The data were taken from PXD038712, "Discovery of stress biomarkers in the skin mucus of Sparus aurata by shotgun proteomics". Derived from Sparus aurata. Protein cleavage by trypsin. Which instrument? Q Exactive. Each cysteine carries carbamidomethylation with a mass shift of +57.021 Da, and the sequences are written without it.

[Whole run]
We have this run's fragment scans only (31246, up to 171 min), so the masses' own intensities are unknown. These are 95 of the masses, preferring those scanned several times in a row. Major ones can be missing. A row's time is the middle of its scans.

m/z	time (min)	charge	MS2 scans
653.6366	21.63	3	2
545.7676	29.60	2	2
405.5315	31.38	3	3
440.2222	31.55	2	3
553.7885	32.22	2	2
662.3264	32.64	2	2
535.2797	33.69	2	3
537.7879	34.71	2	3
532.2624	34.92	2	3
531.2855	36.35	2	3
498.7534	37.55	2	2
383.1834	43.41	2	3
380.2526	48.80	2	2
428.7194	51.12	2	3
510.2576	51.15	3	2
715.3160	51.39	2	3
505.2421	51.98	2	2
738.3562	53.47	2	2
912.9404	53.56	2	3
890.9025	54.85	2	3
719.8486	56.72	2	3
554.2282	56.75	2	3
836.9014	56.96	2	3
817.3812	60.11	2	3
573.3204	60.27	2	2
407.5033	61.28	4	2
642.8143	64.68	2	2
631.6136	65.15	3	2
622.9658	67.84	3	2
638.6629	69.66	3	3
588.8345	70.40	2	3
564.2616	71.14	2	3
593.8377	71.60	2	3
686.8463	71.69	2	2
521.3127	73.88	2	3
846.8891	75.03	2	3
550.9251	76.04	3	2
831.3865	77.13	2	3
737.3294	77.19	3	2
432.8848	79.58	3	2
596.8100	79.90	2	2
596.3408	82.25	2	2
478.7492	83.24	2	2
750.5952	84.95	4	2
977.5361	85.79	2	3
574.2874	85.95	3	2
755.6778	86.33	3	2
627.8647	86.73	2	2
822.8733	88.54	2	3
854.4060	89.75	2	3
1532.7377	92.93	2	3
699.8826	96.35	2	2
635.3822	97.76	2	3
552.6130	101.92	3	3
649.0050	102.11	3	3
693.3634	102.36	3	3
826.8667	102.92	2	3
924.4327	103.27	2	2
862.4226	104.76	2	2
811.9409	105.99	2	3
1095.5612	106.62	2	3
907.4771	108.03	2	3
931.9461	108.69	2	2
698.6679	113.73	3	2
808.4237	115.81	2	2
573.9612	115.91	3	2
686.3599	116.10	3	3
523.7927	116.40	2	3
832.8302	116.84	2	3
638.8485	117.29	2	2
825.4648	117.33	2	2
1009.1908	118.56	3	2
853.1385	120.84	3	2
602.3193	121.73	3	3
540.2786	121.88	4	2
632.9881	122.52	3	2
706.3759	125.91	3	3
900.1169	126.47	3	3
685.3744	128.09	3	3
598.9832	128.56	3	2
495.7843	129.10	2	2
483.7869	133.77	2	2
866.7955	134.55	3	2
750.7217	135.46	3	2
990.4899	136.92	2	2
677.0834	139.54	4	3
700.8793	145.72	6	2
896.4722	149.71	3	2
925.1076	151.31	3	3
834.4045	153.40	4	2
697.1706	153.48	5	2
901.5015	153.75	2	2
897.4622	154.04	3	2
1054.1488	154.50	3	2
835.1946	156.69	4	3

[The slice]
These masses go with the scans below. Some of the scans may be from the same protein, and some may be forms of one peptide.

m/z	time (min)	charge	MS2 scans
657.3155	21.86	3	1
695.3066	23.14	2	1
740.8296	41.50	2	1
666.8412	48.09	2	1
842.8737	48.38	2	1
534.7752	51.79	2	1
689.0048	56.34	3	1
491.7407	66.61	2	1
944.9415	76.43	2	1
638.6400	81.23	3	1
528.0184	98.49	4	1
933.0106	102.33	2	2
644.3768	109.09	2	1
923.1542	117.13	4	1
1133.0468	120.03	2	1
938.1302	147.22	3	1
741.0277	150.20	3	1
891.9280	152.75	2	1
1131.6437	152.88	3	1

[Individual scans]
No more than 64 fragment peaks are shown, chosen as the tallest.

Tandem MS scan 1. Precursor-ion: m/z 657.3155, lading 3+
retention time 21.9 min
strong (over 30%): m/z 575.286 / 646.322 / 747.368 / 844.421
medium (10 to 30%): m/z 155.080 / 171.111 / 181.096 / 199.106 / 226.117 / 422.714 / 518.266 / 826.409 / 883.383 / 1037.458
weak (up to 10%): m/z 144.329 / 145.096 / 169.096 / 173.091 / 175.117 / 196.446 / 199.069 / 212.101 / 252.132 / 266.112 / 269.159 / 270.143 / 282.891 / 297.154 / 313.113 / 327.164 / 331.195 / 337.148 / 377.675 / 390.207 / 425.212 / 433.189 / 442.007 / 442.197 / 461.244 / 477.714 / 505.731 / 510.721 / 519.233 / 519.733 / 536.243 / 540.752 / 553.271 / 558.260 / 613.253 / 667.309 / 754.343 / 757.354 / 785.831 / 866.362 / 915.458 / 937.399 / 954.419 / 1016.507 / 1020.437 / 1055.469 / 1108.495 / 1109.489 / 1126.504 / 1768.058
Peptide matches: {"GPAAQQNSEATAPTAGGASQR": "98%"}
Matched peaks:
internal-AT-CO: 145.096
b2: 155.080
internal-PA: 169.096
internal-PT-CO: 171.111
internal-AT: 173.091
y1: 175.117
internal-PT-H2O: 181.096
internal-PT: 199.106
b3: 226.117
internal-TAP-H2O: 252.132
a4: 269.159
internal-TAP: 270.143
b4: 297.154
internal-PTAG: 327.164
y3: 390.207
y9²⁺: 422.714
b5: 425.212
y4: 461.244
y5: 518.266
b6-NH3: 536.243
b6: 553.271
y6-NH3: 558.260
y6: 575.286
y7: 646.322
b7: 667.309
y8: 747.368
b8: 754.343
y9-H2O: 826.409
y9: 844.421
b9-NH3: 866.362
b9: 883.383
y10: 915.458
b10-NH3: 937.399
b10: 954.419
y11: 1016.507
b11-H2O: 1037.458
b11: 1055.469
b12-H2O: 1108.495
b12-H2O 13C: 1109.489
b12: 1126.504

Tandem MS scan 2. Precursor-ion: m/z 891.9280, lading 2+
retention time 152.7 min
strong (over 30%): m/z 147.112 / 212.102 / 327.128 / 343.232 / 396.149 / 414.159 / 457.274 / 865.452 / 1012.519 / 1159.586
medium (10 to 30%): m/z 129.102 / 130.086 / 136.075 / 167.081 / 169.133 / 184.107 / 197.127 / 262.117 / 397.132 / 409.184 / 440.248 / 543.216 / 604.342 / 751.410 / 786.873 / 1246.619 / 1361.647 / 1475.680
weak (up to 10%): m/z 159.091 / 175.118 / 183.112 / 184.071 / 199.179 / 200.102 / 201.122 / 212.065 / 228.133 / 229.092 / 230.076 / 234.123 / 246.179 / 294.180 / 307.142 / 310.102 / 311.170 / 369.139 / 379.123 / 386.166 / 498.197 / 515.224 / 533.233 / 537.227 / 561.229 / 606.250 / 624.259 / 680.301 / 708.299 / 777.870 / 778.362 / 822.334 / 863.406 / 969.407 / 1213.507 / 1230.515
Peptide matches: {"[-17.0265]-QVPNDSFFNFFNPVK": "99%"}
Matched peaks:
y1-H2O: 129.102
y1-NH3: 130.086
y1: 147.112
internal-VP-CO: 169.133
a2: 183.112
internal-PN-CO: 184.107
internal-VP: 197.127
internal-PN: 212.102
internal-ND: 230.076
internal-FN-CO: 234.123
y2: 246.179
internal-FN: 262.117
internal-VPN: 311.170
internal-PND: 327.128
y3: 343.232
internal-FFN: 409.184
internal-PNDS: 414.159
y4-NH3: 440.248
y4: 457.274
b5: 537.227
internal-PNDSF: 561.229
y5: 604.342
b6-H2O: 606.250
b6: 624.259
internal-PNDSFF: 708.299
y6: 751.410
y13-H2O²⁺: 777.870
y13-NH3²⁺: 778.362
y13²⁺: 786.873
y7: 865.452
y8: 1012.519
y9: 1159.586
y10: 1246.619
y11: 1361.647
y12: 1475.680

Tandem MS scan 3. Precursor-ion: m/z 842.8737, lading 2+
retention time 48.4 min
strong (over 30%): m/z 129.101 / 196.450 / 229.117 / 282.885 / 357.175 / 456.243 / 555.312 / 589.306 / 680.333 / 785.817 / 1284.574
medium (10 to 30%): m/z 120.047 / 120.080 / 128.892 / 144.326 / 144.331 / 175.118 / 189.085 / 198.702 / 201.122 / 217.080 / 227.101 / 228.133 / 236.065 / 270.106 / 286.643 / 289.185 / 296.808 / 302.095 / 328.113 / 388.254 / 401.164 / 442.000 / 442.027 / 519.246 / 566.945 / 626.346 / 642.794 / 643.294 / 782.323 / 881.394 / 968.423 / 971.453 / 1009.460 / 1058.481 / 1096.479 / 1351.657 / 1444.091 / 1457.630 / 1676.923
Peptide matches: {"VEGDPESYQPGSTYR": "90%"}
Matched peaks:
y1: 175.118
a2: 201.122
b2: 229.117
internal-GDP: 270.106
internal-EGD: 302.095
b4: 401.164
y11²⁺: 642.794
y11²⁺ 13C: 643.294
y6: 680.333
y8: 971.453
y9: 1058.481
y11: 1284.574

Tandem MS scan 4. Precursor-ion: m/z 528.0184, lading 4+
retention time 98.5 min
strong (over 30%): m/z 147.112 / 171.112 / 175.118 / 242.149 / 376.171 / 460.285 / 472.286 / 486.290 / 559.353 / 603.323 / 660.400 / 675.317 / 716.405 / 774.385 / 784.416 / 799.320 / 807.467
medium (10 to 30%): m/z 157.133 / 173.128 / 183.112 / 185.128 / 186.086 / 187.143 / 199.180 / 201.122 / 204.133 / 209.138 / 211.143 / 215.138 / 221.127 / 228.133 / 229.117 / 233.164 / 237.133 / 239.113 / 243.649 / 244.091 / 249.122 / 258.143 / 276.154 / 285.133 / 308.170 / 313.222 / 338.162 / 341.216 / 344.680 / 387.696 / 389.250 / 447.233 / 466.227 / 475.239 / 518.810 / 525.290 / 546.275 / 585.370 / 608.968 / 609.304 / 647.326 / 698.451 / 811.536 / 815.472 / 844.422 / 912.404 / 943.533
Peptide matches: {"GGAVHFFTQDHKPSNPLEK": "90%"}
Matched peaks:
y1: 147.112
b3: 186.086
y4²⁺: 243.649
y2-H2O: 258.143
y2: 276.154
y4: 486.290
y9²⁺: 525.290
y15³⁺: 608.968
y15³⁺ 13C: 609.304
y7: 784.416
y14²⁺: 844.422

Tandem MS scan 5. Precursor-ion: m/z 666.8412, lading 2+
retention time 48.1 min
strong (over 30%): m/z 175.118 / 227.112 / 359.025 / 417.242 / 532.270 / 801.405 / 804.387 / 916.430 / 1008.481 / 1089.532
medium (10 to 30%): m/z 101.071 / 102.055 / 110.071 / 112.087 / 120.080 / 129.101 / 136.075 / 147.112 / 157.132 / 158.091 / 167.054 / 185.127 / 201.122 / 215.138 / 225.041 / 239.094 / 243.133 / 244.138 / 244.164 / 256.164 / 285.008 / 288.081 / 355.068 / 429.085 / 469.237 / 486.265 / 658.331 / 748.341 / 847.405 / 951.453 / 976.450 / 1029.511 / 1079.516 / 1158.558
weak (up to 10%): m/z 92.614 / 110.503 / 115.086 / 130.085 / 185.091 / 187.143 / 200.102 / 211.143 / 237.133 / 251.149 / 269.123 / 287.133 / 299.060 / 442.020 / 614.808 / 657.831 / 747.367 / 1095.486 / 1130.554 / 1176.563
Peptide matches: {"SRLEVTDDLER": "99%"}
Matched peaks:
imm E: 102.055
imm R-NH3: 112.087
y1-NH3: 158.091
y1: 175.118
internal-VT: 201.122
internal-LE-CO: 215.138
b2-NH3: 227.112
internal-LE: 243.133
b2: 244.138
y2-NH3: 287.133
y3: 417.242
b4-NH3: 469.237
b4: 486.265
y4: 532.270
y10-NH3²⁺: 614.808
precursor-H2O²⁺: 657.831
precursor-H2O²⁺ 13C: 658.331
y6: 748.341
b7: 801.405
y7: 847.405
b8: 916.430
y8: 976.450
b9: 1029.511
y9: 1089.532
a10: 1130.554
b10: 1158.558

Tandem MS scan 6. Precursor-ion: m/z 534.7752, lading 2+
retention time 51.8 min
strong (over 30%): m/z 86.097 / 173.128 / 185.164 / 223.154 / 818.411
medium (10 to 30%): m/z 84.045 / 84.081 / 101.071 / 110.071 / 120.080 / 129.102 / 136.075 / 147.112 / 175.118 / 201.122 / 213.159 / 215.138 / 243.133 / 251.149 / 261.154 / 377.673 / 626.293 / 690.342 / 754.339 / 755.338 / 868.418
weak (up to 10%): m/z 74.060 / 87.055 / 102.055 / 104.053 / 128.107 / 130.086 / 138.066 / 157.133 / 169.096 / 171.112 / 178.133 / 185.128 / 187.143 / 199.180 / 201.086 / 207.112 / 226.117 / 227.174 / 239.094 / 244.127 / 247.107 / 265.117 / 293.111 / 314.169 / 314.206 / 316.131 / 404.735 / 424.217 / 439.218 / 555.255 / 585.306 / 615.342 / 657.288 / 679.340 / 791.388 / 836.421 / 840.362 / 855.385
Peptide matches: {"TVIEAMYNK": "99%"}
Matched peaks:
a1: 74.060
imm E-H2O: 84.045
imm K-NH3: 84.081
imm L/I: 86.097
imm N: 87.055
imm E: 102.055
imm M: 104.053
y1-H2O: 129.102
y1-NH3: 130.086
imm Y: 136.075
y1: 147.112
a2: 173.128
internal-VI-CO: 185.164
internal-EA: 201.086
b2: 201.122
internal-VI: 213.159
internal-IE-CO: 215.138
internal-IE: 243.133
y2-NH3: 244.127
y2: 261.154
internal-IEA: 314.169
b3: 314.206
y3: 424.217
y4: 555.255
y5: 626.293
y6: 755.338
y7: 868.418

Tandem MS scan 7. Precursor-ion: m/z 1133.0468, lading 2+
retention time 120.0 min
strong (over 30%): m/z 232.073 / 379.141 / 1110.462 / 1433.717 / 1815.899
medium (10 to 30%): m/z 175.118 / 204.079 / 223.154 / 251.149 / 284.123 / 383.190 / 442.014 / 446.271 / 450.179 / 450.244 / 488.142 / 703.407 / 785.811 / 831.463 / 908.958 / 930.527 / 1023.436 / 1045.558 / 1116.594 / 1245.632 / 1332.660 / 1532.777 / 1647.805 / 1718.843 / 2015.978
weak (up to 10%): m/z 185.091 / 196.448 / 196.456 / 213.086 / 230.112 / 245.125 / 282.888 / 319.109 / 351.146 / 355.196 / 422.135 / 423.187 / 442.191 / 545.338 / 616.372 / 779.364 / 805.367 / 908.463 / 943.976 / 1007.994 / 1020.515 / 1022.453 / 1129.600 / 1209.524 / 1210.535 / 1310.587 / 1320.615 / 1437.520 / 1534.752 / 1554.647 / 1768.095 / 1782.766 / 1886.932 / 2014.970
Peptide matches: {"CAFAPADVTSEADVQSAVSLAR": "99%"}
Matched peaks:
y1: 175.118
a2: 204.079
b2: 232.073
internal-PAD: 284.123
a3: 351.146
b3: 379.141
internal-PADV: 383.190
y4: 446.271
b4: 450.179
y5: 545.338
y6: 616.372
y7: 703.407
y8: 831.463
y18²⁺: 908.463
y18²⁺ 13C: 908.958
y9: 930.527
y19²⁺: 943.976
y10: 1045.558
y11: 1116.594
y12: 1245.632
y13: 1332.660
y14: 1433.717
y15: 1532.777
y16: 1647.805
y17: 1718.843
y18: 1815.899
y19: 1886.932
y20-H2O: 2015.978

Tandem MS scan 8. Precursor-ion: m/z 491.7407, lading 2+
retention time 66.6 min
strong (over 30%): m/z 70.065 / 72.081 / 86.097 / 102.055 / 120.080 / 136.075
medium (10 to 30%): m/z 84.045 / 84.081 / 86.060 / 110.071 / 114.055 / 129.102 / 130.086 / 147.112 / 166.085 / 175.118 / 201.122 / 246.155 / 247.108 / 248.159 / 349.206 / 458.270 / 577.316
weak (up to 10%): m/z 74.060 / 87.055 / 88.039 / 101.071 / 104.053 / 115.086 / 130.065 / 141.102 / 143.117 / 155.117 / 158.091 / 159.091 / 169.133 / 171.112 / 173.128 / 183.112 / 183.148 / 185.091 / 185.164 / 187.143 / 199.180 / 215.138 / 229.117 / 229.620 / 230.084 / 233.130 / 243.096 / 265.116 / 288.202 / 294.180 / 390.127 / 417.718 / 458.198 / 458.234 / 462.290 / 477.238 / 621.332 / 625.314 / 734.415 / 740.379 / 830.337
Peptide matches: {"[+42.0106]-AEYDLTTK": "99%"}
Matched peaks:
imm T: 74.060
imm E-H2O: 84.045
imm K-NH3: 84.081
a1: 86.060
imm L/I: 86.097
imm D: 88.039
imm E: 102.055
b1: 114.055
y1-H2O: 129.102
y1-NH3: 130.086
imm Y: 136.075
y1: 147.112
b2: 243.096
y2: 248.159
y3: 349.206
y4: 462.290
y5: 577.316
y6: 740.379

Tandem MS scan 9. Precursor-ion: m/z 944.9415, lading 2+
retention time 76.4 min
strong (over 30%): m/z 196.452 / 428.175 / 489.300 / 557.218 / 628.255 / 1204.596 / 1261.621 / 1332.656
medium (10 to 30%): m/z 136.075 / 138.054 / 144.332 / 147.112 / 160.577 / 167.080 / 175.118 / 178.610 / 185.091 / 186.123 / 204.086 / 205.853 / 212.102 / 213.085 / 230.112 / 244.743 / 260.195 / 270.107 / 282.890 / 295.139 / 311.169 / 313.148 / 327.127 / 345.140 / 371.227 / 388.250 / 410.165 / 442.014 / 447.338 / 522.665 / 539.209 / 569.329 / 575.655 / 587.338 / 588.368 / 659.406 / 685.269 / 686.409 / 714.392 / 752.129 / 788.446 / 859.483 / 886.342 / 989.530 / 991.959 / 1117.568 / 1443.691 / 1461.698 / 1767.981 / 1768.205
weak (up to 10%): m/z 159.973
Peptide matches: {"DPGGTEAGSEEAEAVTQLK": "99%"}
Matched peaks:
y1: 147.112
a2: 185.091
internal-PGG: 212.102
b2: 213.085
internal-TQ: 230.112
y2: 260.195
b3: 270.107
internal-PGGT: 313.148
b4: 327.127
internal-GGTE: 345.140
y3-NH3: 371.227
y3: 388.250
b5-H2O: 410.165
b5: 428.175
y4: 489.300
b6-H2O: 539.209
b6: 557.218
y5: 588.368
b7: 628.255
y6: 659.406
b8: 685.269
y7: 788.446
y8: 859.483
y10: 1117.568
y11: 1204.596
y12: 1261.621
y13: 1332.656
y14-H2O: 1443.691
y14: 1461.698

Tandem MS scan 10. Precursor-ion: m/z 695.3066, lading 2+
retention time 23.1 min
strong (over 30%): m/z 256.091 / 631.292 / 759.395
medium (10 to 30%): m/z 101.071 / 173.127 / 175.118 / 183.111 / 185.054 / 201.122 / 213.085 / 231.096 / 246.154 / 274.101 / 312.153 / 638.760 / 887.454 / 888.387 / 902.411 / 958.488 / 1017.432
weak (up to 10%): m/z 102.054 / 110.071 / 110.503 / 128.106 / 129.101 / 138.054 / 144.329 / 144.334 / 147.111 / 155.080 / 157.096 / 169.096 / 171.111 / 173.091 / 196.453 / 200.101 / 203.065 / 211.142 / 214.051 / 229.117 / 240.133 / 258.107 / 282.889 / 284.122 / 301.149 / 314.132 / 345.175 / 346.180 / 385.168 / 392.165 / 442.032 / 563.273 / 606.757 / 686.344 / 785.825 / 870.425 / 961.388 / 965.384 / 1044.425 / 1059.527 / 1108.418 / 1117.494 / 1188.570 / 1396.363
Peptide matches: {"DSAVEEQPAAGCR": "99%"}
Matched peaks:
imm Q: 101.071
imm E: 102.054
y1: 175.118
b2-H2O: 185.054
internal-AAG: 200.101
b2: 203.065
internal-PAA: 240.133
b3-H2O: 256.091
b3: 274.101
y3: 392.165
y6: 631.292
y8: 888.387
y9: 1017.432
Probably mixed in: VTETAQPVSTEAR, charge 2, m/z 694.85; its peaks: b2 201.122, y2 246.154, y5 563.273, y7 759.395, y8 887.454, y9 958.488, y10 1059.527, y11 1188.570

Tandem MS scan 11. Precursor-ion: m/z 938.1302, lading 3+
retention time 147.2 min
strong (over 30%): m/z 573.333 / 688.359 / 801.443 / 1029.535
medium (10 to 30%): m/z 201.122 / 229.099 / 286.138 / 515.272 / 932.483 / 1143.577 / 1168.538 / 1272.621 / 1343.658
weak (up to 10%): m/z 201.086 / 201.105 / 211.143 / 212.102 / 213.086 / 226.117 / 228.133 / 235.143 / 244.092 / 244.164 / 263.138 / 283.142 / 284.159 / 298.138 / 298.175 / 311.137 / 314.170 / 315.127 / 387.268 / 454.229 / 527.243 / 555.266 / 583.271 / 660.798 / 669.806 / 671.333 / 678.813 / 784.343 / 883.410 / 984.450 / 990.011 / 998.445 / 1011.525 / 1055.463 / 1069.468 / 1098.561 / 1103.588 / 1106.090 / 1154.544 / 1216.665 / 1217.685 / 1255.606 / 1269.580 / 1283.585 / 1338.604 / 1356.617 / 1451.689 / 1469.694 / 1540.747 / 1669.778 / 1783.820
Peptide matches: {"LGDPAEFAHMVTSLAENPMIN[+0.9840]GEVIR": "99%"}
Matched peaks:
internal-AE: 201.086
internal-PM-CO: 201.105
internal-VT: 201.122
internal-NP: 212.102
internal-DP: 213.086
internal-PM: 229.099
internal-EN: 244.092
b3: 286.138
internal-PAE: 298.138
internal-LAE: 314.170
internal-AEN: 315.127
y3: 387.268
b5: 454.229
y9²⁺: 515.272
y5: 573.333
b6: 583.271
b13-H2O²⁺: 669.806
y6-NH3: 671.333
b13²⁺: 678.813
y6: 688.359
y7: 801.443
b17-H2O²⁺: 883.410
y8: 932.483
y9-H2O: 1011.525
y9: 1029.535
b10: 1069.468
y10: 1143.577
b11: 1168.538
b12: 1269.580
y11: 1272.621
b13-H2O: 1338.604
y12: 1343.658
b13: 1356.617
b14-H2O: 1451.689
b14: 1469.694
b15: 1540.747
b16: 1669.778
b17: 1783.820

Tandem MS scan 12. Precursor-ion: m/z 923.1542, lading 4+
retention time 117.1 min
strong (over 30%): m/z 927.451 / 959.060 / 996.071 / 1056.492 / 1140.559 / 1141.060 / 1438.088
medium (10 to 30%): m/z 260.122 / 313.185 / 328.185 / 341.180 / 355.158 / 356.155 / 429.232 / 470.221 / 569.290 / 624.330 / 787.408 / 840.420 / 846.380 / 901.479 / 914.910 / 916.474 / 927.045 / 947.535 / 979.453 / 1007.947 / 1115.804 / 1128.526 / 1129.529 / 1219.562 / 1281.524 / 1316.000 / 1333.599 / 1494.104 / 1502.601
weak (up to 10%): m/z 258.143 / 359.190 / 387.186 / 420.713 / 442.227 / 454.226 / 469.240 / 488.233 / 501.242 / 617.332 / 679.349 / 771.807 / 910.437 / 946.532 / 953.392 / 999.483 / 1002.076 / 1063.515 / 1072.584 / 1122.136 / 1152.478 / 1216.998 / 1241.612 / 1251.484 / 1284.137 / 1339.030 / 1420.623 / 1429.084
Peptide matches: {"DIVTGTVEPTDEECEWHSDREEEEELAEEVK": "90%"}
Matched peaks:
internal-VTG: 258.143
internal-TGT: 260.122
b3: 328.185
internal-VTGT: 359.190
internal-GTVE: 387.186
b4: 429.232
b6-H2O: 569.290
y14²⁺: 846.380
y15²⁺: 914.910
y23³⁺: 959.060
y24³⁺: 1002.076
y16²⁺: 1007.947
b11: 1128.526
b11 13C: 1129.529
y18²⁺: 1152.478
y19²⁺: 1216.998
y20²⁺: 1281.524
y11: 1333.599
y21²⁺: 1339.030
y23-H2O²⁺: 1429.084
y23²⁺: 1438.088
y24-NH3²⁺: 1494.104
y24²⁺: 1502.601

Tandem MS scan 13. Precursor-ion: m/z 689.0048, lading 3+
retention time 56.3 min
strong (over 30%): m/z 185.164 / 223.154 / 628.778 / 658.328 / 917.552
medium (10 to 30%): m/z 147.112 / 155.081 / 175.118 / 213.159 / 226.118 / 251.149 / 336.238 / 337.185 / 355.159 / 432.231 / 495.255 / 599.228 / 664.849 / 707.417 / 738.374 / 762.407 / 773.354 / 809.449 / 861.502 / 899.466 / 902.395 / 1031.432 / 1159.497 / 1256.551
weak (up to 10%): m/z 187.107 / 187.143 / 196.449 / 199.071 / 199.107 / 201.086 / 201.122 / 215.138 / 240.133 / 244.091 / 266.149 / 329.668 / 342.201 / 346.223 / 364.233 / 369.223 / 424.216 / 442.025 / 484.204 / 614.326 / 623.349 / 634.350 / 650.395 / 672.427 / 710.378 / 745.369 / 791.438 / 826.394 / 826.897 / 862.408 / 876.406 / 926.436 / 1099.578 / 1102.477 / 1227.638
Peptide matches: {"VSKPPAASAPGAEEDPEAWR": "99%"}
Matched peaks:
y1: 175.118
b2: 187.107
internal-APG: 226.118
internal-PAA: 240.133
internal-PPA: 266.149
y5²⁺: 329.668
internal-PPAA: 337.185
internal-PGAE: 355.159
internal-PPAAS: 424.216
y3: 432.231
internal-PGAEE: 484.204
internal-PPAASA: 495.255
internal-PGAEED: 599.228
y11²⁺: 628.778
b7-NH3: 634.350
y5: 658.328
y6: 773.354
b9-H2O: 791.438
b9: 809.449
y7: 902.395
y8: 1031.432
y9: 1102.477
y10: 1159.497
y11: 1256.551

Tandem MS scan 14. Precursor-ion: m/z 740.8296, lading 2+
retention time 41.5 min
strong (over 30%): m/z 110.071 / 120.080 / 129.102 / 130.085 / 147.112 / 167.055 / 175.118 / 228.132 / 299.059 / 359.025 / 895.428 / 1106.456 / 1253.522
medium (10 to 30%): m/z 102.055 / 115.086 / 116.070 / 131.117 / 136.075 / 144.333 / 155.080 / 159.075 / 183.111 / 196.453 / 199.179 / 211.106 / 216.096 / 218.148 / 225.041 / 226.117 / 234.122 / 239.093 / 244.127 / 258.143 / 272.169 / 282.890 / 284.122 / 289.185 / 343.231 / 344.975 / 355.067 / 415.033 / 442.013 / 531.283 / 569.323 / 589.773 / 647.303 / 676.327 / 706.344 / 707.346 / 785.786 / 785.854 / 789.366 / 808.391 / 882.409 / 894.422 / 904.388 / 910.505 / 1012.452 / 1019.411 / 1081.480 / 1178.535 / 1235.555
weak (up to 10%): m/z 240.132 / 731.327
Peptide matches: {"LNFSDDEENQAAK": "99%"}
Matched peaks:
imm E: 102.055
imm F: 120.080
y1-H2O: 129.102
y1-NH3: 130.085
y1: 147.112
b2-NH3: 211.106
y2: 218.148
b2: 228.132
y3: 289.185
y5: 531.283
y7: 789.366
y8: 904.388
y9: 1019.411
y10: 1106.456
y11: 1253.522

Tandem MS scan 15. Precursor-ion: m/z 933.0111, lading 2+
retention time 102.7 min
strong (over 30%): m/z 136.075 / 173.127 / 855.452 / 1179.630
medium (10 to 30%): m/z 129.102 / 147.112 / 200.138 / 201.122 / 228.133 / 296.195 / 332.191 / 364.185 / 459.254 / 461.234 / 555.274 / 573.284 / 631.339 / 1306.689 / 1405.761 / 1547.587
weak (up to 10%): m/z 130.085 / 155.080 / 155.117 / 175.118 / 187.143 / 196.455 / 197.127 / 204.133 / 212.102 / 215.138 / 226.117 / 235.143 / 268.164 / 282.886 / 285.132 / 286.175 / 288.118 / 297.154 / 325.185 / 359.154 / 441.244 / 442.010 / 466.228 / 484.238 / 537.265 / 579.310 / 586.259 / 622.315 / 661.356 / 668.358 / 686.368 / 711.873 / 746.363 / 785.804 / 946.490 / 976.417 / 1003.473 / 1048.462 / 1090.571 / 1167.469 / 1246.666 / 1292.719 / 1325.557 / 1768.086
Peptide matches: {"TLASEAIPNLPPGGELASK": "90%"}
Matched peaks:
y1-H2O: 129.102
y1-NH3: 130.085
y1: 147.112
a2: 187.143
b2-H2O: 197.127
internal-PGG: 212.102
b2: 215.138
b3-H2O: 268.164
b3: 286.175
internal-ASE: 288.118
internal-IPN: 325.185
internal-ASEA: 359.154
b5-H2O: 484.238
b6-H2O: 555.274
b6: 573.284
b7-H2O: 668.358
b7: 686.368
y9: 855.452
b11-NH3: 1090.571
y12: 1179.630
y13: 1292.719
Probably mixed in: SLYVAEFHSVDPDDDEDDDGIEGGAK, charge 3, m/z 932.40; its peaks: b2 201.122, y4 332.191, b3 364.185, y5 461.234, y7 631.339, y8 746.363, y10 976.417, y15 1547.587

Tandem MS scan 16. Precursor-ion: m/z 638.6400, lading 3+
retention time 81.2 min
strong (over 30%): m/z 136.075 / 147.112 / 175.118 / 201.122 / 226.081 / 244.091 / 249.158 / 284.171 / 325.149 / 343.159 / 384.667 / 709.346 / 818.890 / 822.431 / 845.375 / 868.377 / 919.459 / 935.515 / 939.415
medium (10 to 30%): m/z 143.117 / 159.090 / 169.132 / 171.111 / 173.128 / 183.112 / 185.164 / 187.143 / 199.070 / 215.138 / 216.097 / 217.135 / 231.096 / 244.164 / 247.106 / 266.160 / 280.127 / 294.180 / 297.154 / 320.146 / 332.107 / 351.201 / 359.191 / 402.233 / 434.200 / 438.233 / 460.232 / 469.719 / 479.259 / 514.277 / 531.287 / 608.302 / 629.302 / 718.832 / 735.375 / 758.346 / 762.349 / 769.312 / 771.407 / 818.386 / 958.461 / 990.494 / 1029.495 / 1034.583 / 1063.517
Peptide matches: {"QYLDHEVALSEDMVHK": "99%"}
Matched peaks:
imm Y: 136.075
y1: 147.112
y2-H2O: 266.160
y2: 284.171
b5-H2O²⁺: 320.146
internal-SED: 332.107
b6-H2O²⁺: 384.667
b7-H2O²⁺: 434.200
b8-H2O²⁺: 469.719
y4: 514.277
y5: 629.302
y6: 758.346
b6-NH3: 769.312
y7: 845.375
b7-NH3: 868.377
b8-NH3: 939.415
y8: 958.461
y9: 1029.495

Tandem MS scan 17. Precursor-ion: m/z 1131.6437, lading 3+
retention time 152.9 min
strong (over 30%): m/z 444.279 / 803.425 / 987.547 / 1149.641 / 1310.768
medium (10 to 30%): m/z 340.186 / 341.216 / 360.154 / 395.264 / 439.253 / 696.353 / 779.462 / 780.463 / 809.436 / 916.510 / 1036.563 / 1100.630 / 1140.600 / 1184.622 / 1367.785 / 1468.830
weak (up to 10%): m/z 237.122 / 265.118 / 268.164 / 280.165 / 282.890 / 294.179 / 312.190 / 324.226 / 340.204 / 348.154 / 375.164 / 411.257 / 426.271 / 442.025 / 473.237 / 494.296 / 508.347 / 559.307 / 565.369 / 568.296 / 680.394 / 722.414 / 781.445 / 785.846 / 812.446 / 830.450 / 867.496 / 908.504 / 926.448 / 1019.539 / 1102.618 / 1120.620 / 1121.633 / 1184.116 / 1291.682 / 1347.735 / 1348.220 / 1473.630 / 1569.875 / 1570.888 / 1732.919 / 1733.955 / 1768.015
Peptide matches: {"EIQDVPKIPPPQLNRPPPPKPKGFVAPPPNK": "30%"}
Matched peaks:
b10²⁺: 559.307
y13-NH3²⁺: 680.394
y7: 722.414
b20²⁺: 1121.633
b14: 1569.875
y15: 1570.888

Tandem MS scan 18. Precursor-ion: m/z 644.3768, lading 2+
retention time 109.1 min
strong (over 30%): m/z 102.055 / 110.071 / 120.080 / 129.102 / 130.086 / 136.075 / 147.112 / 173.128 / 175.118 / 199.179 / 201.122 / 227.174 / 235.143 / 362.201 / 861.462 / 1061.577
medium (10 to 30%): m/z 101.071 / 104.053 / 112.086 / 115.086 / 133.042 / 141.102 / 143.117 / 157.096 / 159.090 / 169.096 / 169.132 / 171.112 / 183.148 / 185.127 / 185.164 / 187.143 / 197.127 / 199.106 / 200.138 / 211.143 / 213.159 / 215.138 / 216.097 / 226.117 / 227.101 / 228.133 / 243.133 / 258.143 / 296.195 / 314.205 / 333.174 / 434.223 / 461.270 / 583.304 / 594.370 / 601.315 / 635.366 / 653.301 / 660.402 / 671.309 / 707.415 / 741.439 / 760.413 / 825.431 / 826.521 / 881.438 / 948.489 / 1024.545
Peptide matches: {"LLSLTDALVSQK": "99%"}
Matched peaks:
imm Q: 101.071
y1-H2O: 129.102
y1-NH3: 130.086
y1: 147.112
a2: 199.179
b2: 227.174
y2-NH3: 258.143
b3-H2O: 296.195
b3: 314.205
y3: 362.201
y4: 461.270
precursor-H2O²⁺: 635.366
y7: 760.413
y8: 861.462
y10: 1061.577

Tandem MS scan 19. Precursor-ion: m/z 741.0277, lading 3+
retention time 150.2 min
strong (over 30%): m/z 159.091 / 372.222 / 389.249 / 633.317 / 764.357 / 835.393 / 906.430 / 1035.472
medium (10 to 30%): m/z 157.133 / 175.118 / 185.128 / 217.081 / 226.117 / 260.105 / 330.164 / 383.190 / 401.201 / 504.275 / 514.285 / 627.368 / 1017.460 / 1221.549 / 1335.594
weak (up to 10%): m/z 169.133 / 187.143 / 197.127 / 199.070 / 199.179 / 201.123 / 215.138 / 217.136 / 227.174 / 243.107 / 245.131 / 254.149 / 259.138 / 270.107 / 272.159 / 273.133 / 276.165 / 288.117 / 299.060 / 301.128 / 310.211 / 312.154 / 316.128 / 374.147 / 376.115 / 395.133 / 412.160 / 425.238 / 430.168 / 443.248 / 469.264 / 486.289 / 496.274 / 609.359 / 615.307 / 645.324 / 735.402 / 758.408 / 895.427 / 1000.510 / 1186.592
Peptide matches: {"LASEILMQNWEAAMEDLTR": "99%"}
Matched peaks:
a2: 157.133
imm W: 159.091
y1: 175.118
b2: 185.128
internal-LT-CO: 187.143
internal-LT-H2O: 197.127
internal-SE-H2O: 199.070
internal-IL-CO: 199.179
internal-LT: 215.138
internal-SE: 217.081
internal-LM-CO: 217.136
internal-IL: 227.174
internal-QN: 243.107
internal-LM: 245.131
b3-H2O: 254.149
y2-NH3: 259.138
internal-MQ: 260.105
internal-ASE-H2O: 270.107
b3: 272.159
internal-NW-CO: 273.133
y2: 276.165
internal-ASE: 288.117
internal-NW: 301.128
internal-SEI-H2O: 312.154
internal-WE: 316.128
internal-SEI: 330.164
y3-NH3: 372.222
internal-MQN: 374.147
internal-MED: 376.115
b4-H2O: 383.190
y3: 389.249
b4: 401.201
internal-NWE-H2O: 412.160
internal-NWE: 430.168
internal-SEIL: 443.248
a5: 486.289
b5-H2O: 496.274
y4: 504.275
b5: 514.285
b6-H2O: 609.359
y5-H2O: 615.307
b6: 627.368
y5: 633.317
b7: 758.408
y6: 764.357
y7: 835.393
y8: 906.430
b9: 1000.510
y9-H2O: 1017.460
y9: 1035.472
b10: 1186.592
y10: 1221.549
y11: 1335.594

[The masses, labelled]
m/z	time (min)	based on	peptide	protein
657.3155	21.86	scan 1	GPAAQQNSEATAPTAGGASQR	PRRC2C
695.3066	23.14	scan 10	DSAVEEQPAAGCR	SPON1
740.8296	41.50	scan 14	LNFSDDEENQAAK	PRRC2C
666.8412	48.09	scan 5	SRLEVTDDLER	PPM1A
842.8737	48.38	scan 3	VEGDPESYQPGSTYR	SPON1
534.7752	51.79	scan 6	TVIEAMYNK	PPM1A
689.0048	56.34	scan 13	VSKPPAASAPGAEEDPEAWR	PRRC2C
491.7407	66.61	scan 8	[+42.0106]-AEYDLTTK	eif3ea
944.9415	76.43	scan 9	DPGGTEAGSEEAEAVTQLK	VIRMA
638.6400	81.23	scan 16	QYLDHEVALSEDMVHK	rtn4a
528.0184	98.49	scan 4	GGAVHFFTQDHKPSNPLEK	PPM1A
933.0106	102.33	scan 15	TLASEAIPNLPPGGELASK	PPM1A
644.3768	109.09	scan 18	LLSLTDALVSQK	VIRMA
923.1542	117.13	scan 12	DIVTGTVEPTDEECEWHSDREEEEELAEEVK	nap1l4a
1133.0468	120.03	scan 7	CAFAPADVTSEADVQSAVSLAR	HSD17B10
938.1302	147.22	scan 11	LGDPAEFAHMVTSLAENPMIN[+0.9840]GEVIR	HSD17B10
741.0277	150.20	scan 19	LASEILMQNWEAAMEDLTR	eif3ea
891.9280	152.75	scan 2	[-17.0265]-QVPNDSFFNFFNPVK	nap1l4a
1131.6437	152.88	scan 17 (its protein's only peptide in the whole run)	EIQDVPKIPPPQLNRPPPPKPKGFVAPPPNK (only a guess)	SH3PXD2B, if the peptide is right (rests on one peptide)

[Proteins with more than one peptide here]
- Scans 1, 13 and 14: 3 peptides of Proline rich coiled-coil 2C (PRRC2C, A0A671UYW5). These scans cover residues 359-371, 451-470 and 1687-1707 of its 2856 residues.
- Scans 2 and 12: 2 peptides of Nucleosome assembly protein 1-like 4a (nap1l4a, A0A671XFZ9). These scans cover residues 81-111 and 257-271 of its 360 residues.
- Scans 3 and 10: 2 peptides of Spondin-1 (SPON1, A0A671UFC6). These scans cover residues 61-75 and 749-761 of its 812 residues.
- Scans 4, 5, 6 and 15: 4 peptides of Protein phosphatase 1A (PPM1A, A0A671WF98). These scans cover residues 155-173, 257-267, 338-356 and 358-366 of its 391 residues.
- Scans 7 and 11: 2 peptides of 3-hydroxyacyl-CoA dehydrogenase type-2 (HSD17B10, A0A671VGZ6). These scans cover residues 57-78 and 226-251 of its 260 residues.
- Scans 8 and 19: 2 peptides of Eukaryotic translation initiation factor 3 subunit E (eif3ea, A0A671WFM6). These scans cover residues 2-9 and 174-192 of its 445 residues.
- Scans 9 and 18: 2 peptides of Vir like m6A methyltransferase associated (VIRMA, A0A671UJ09). These scans cover residues 356-374 and 1204-1215 of its 1811 residues.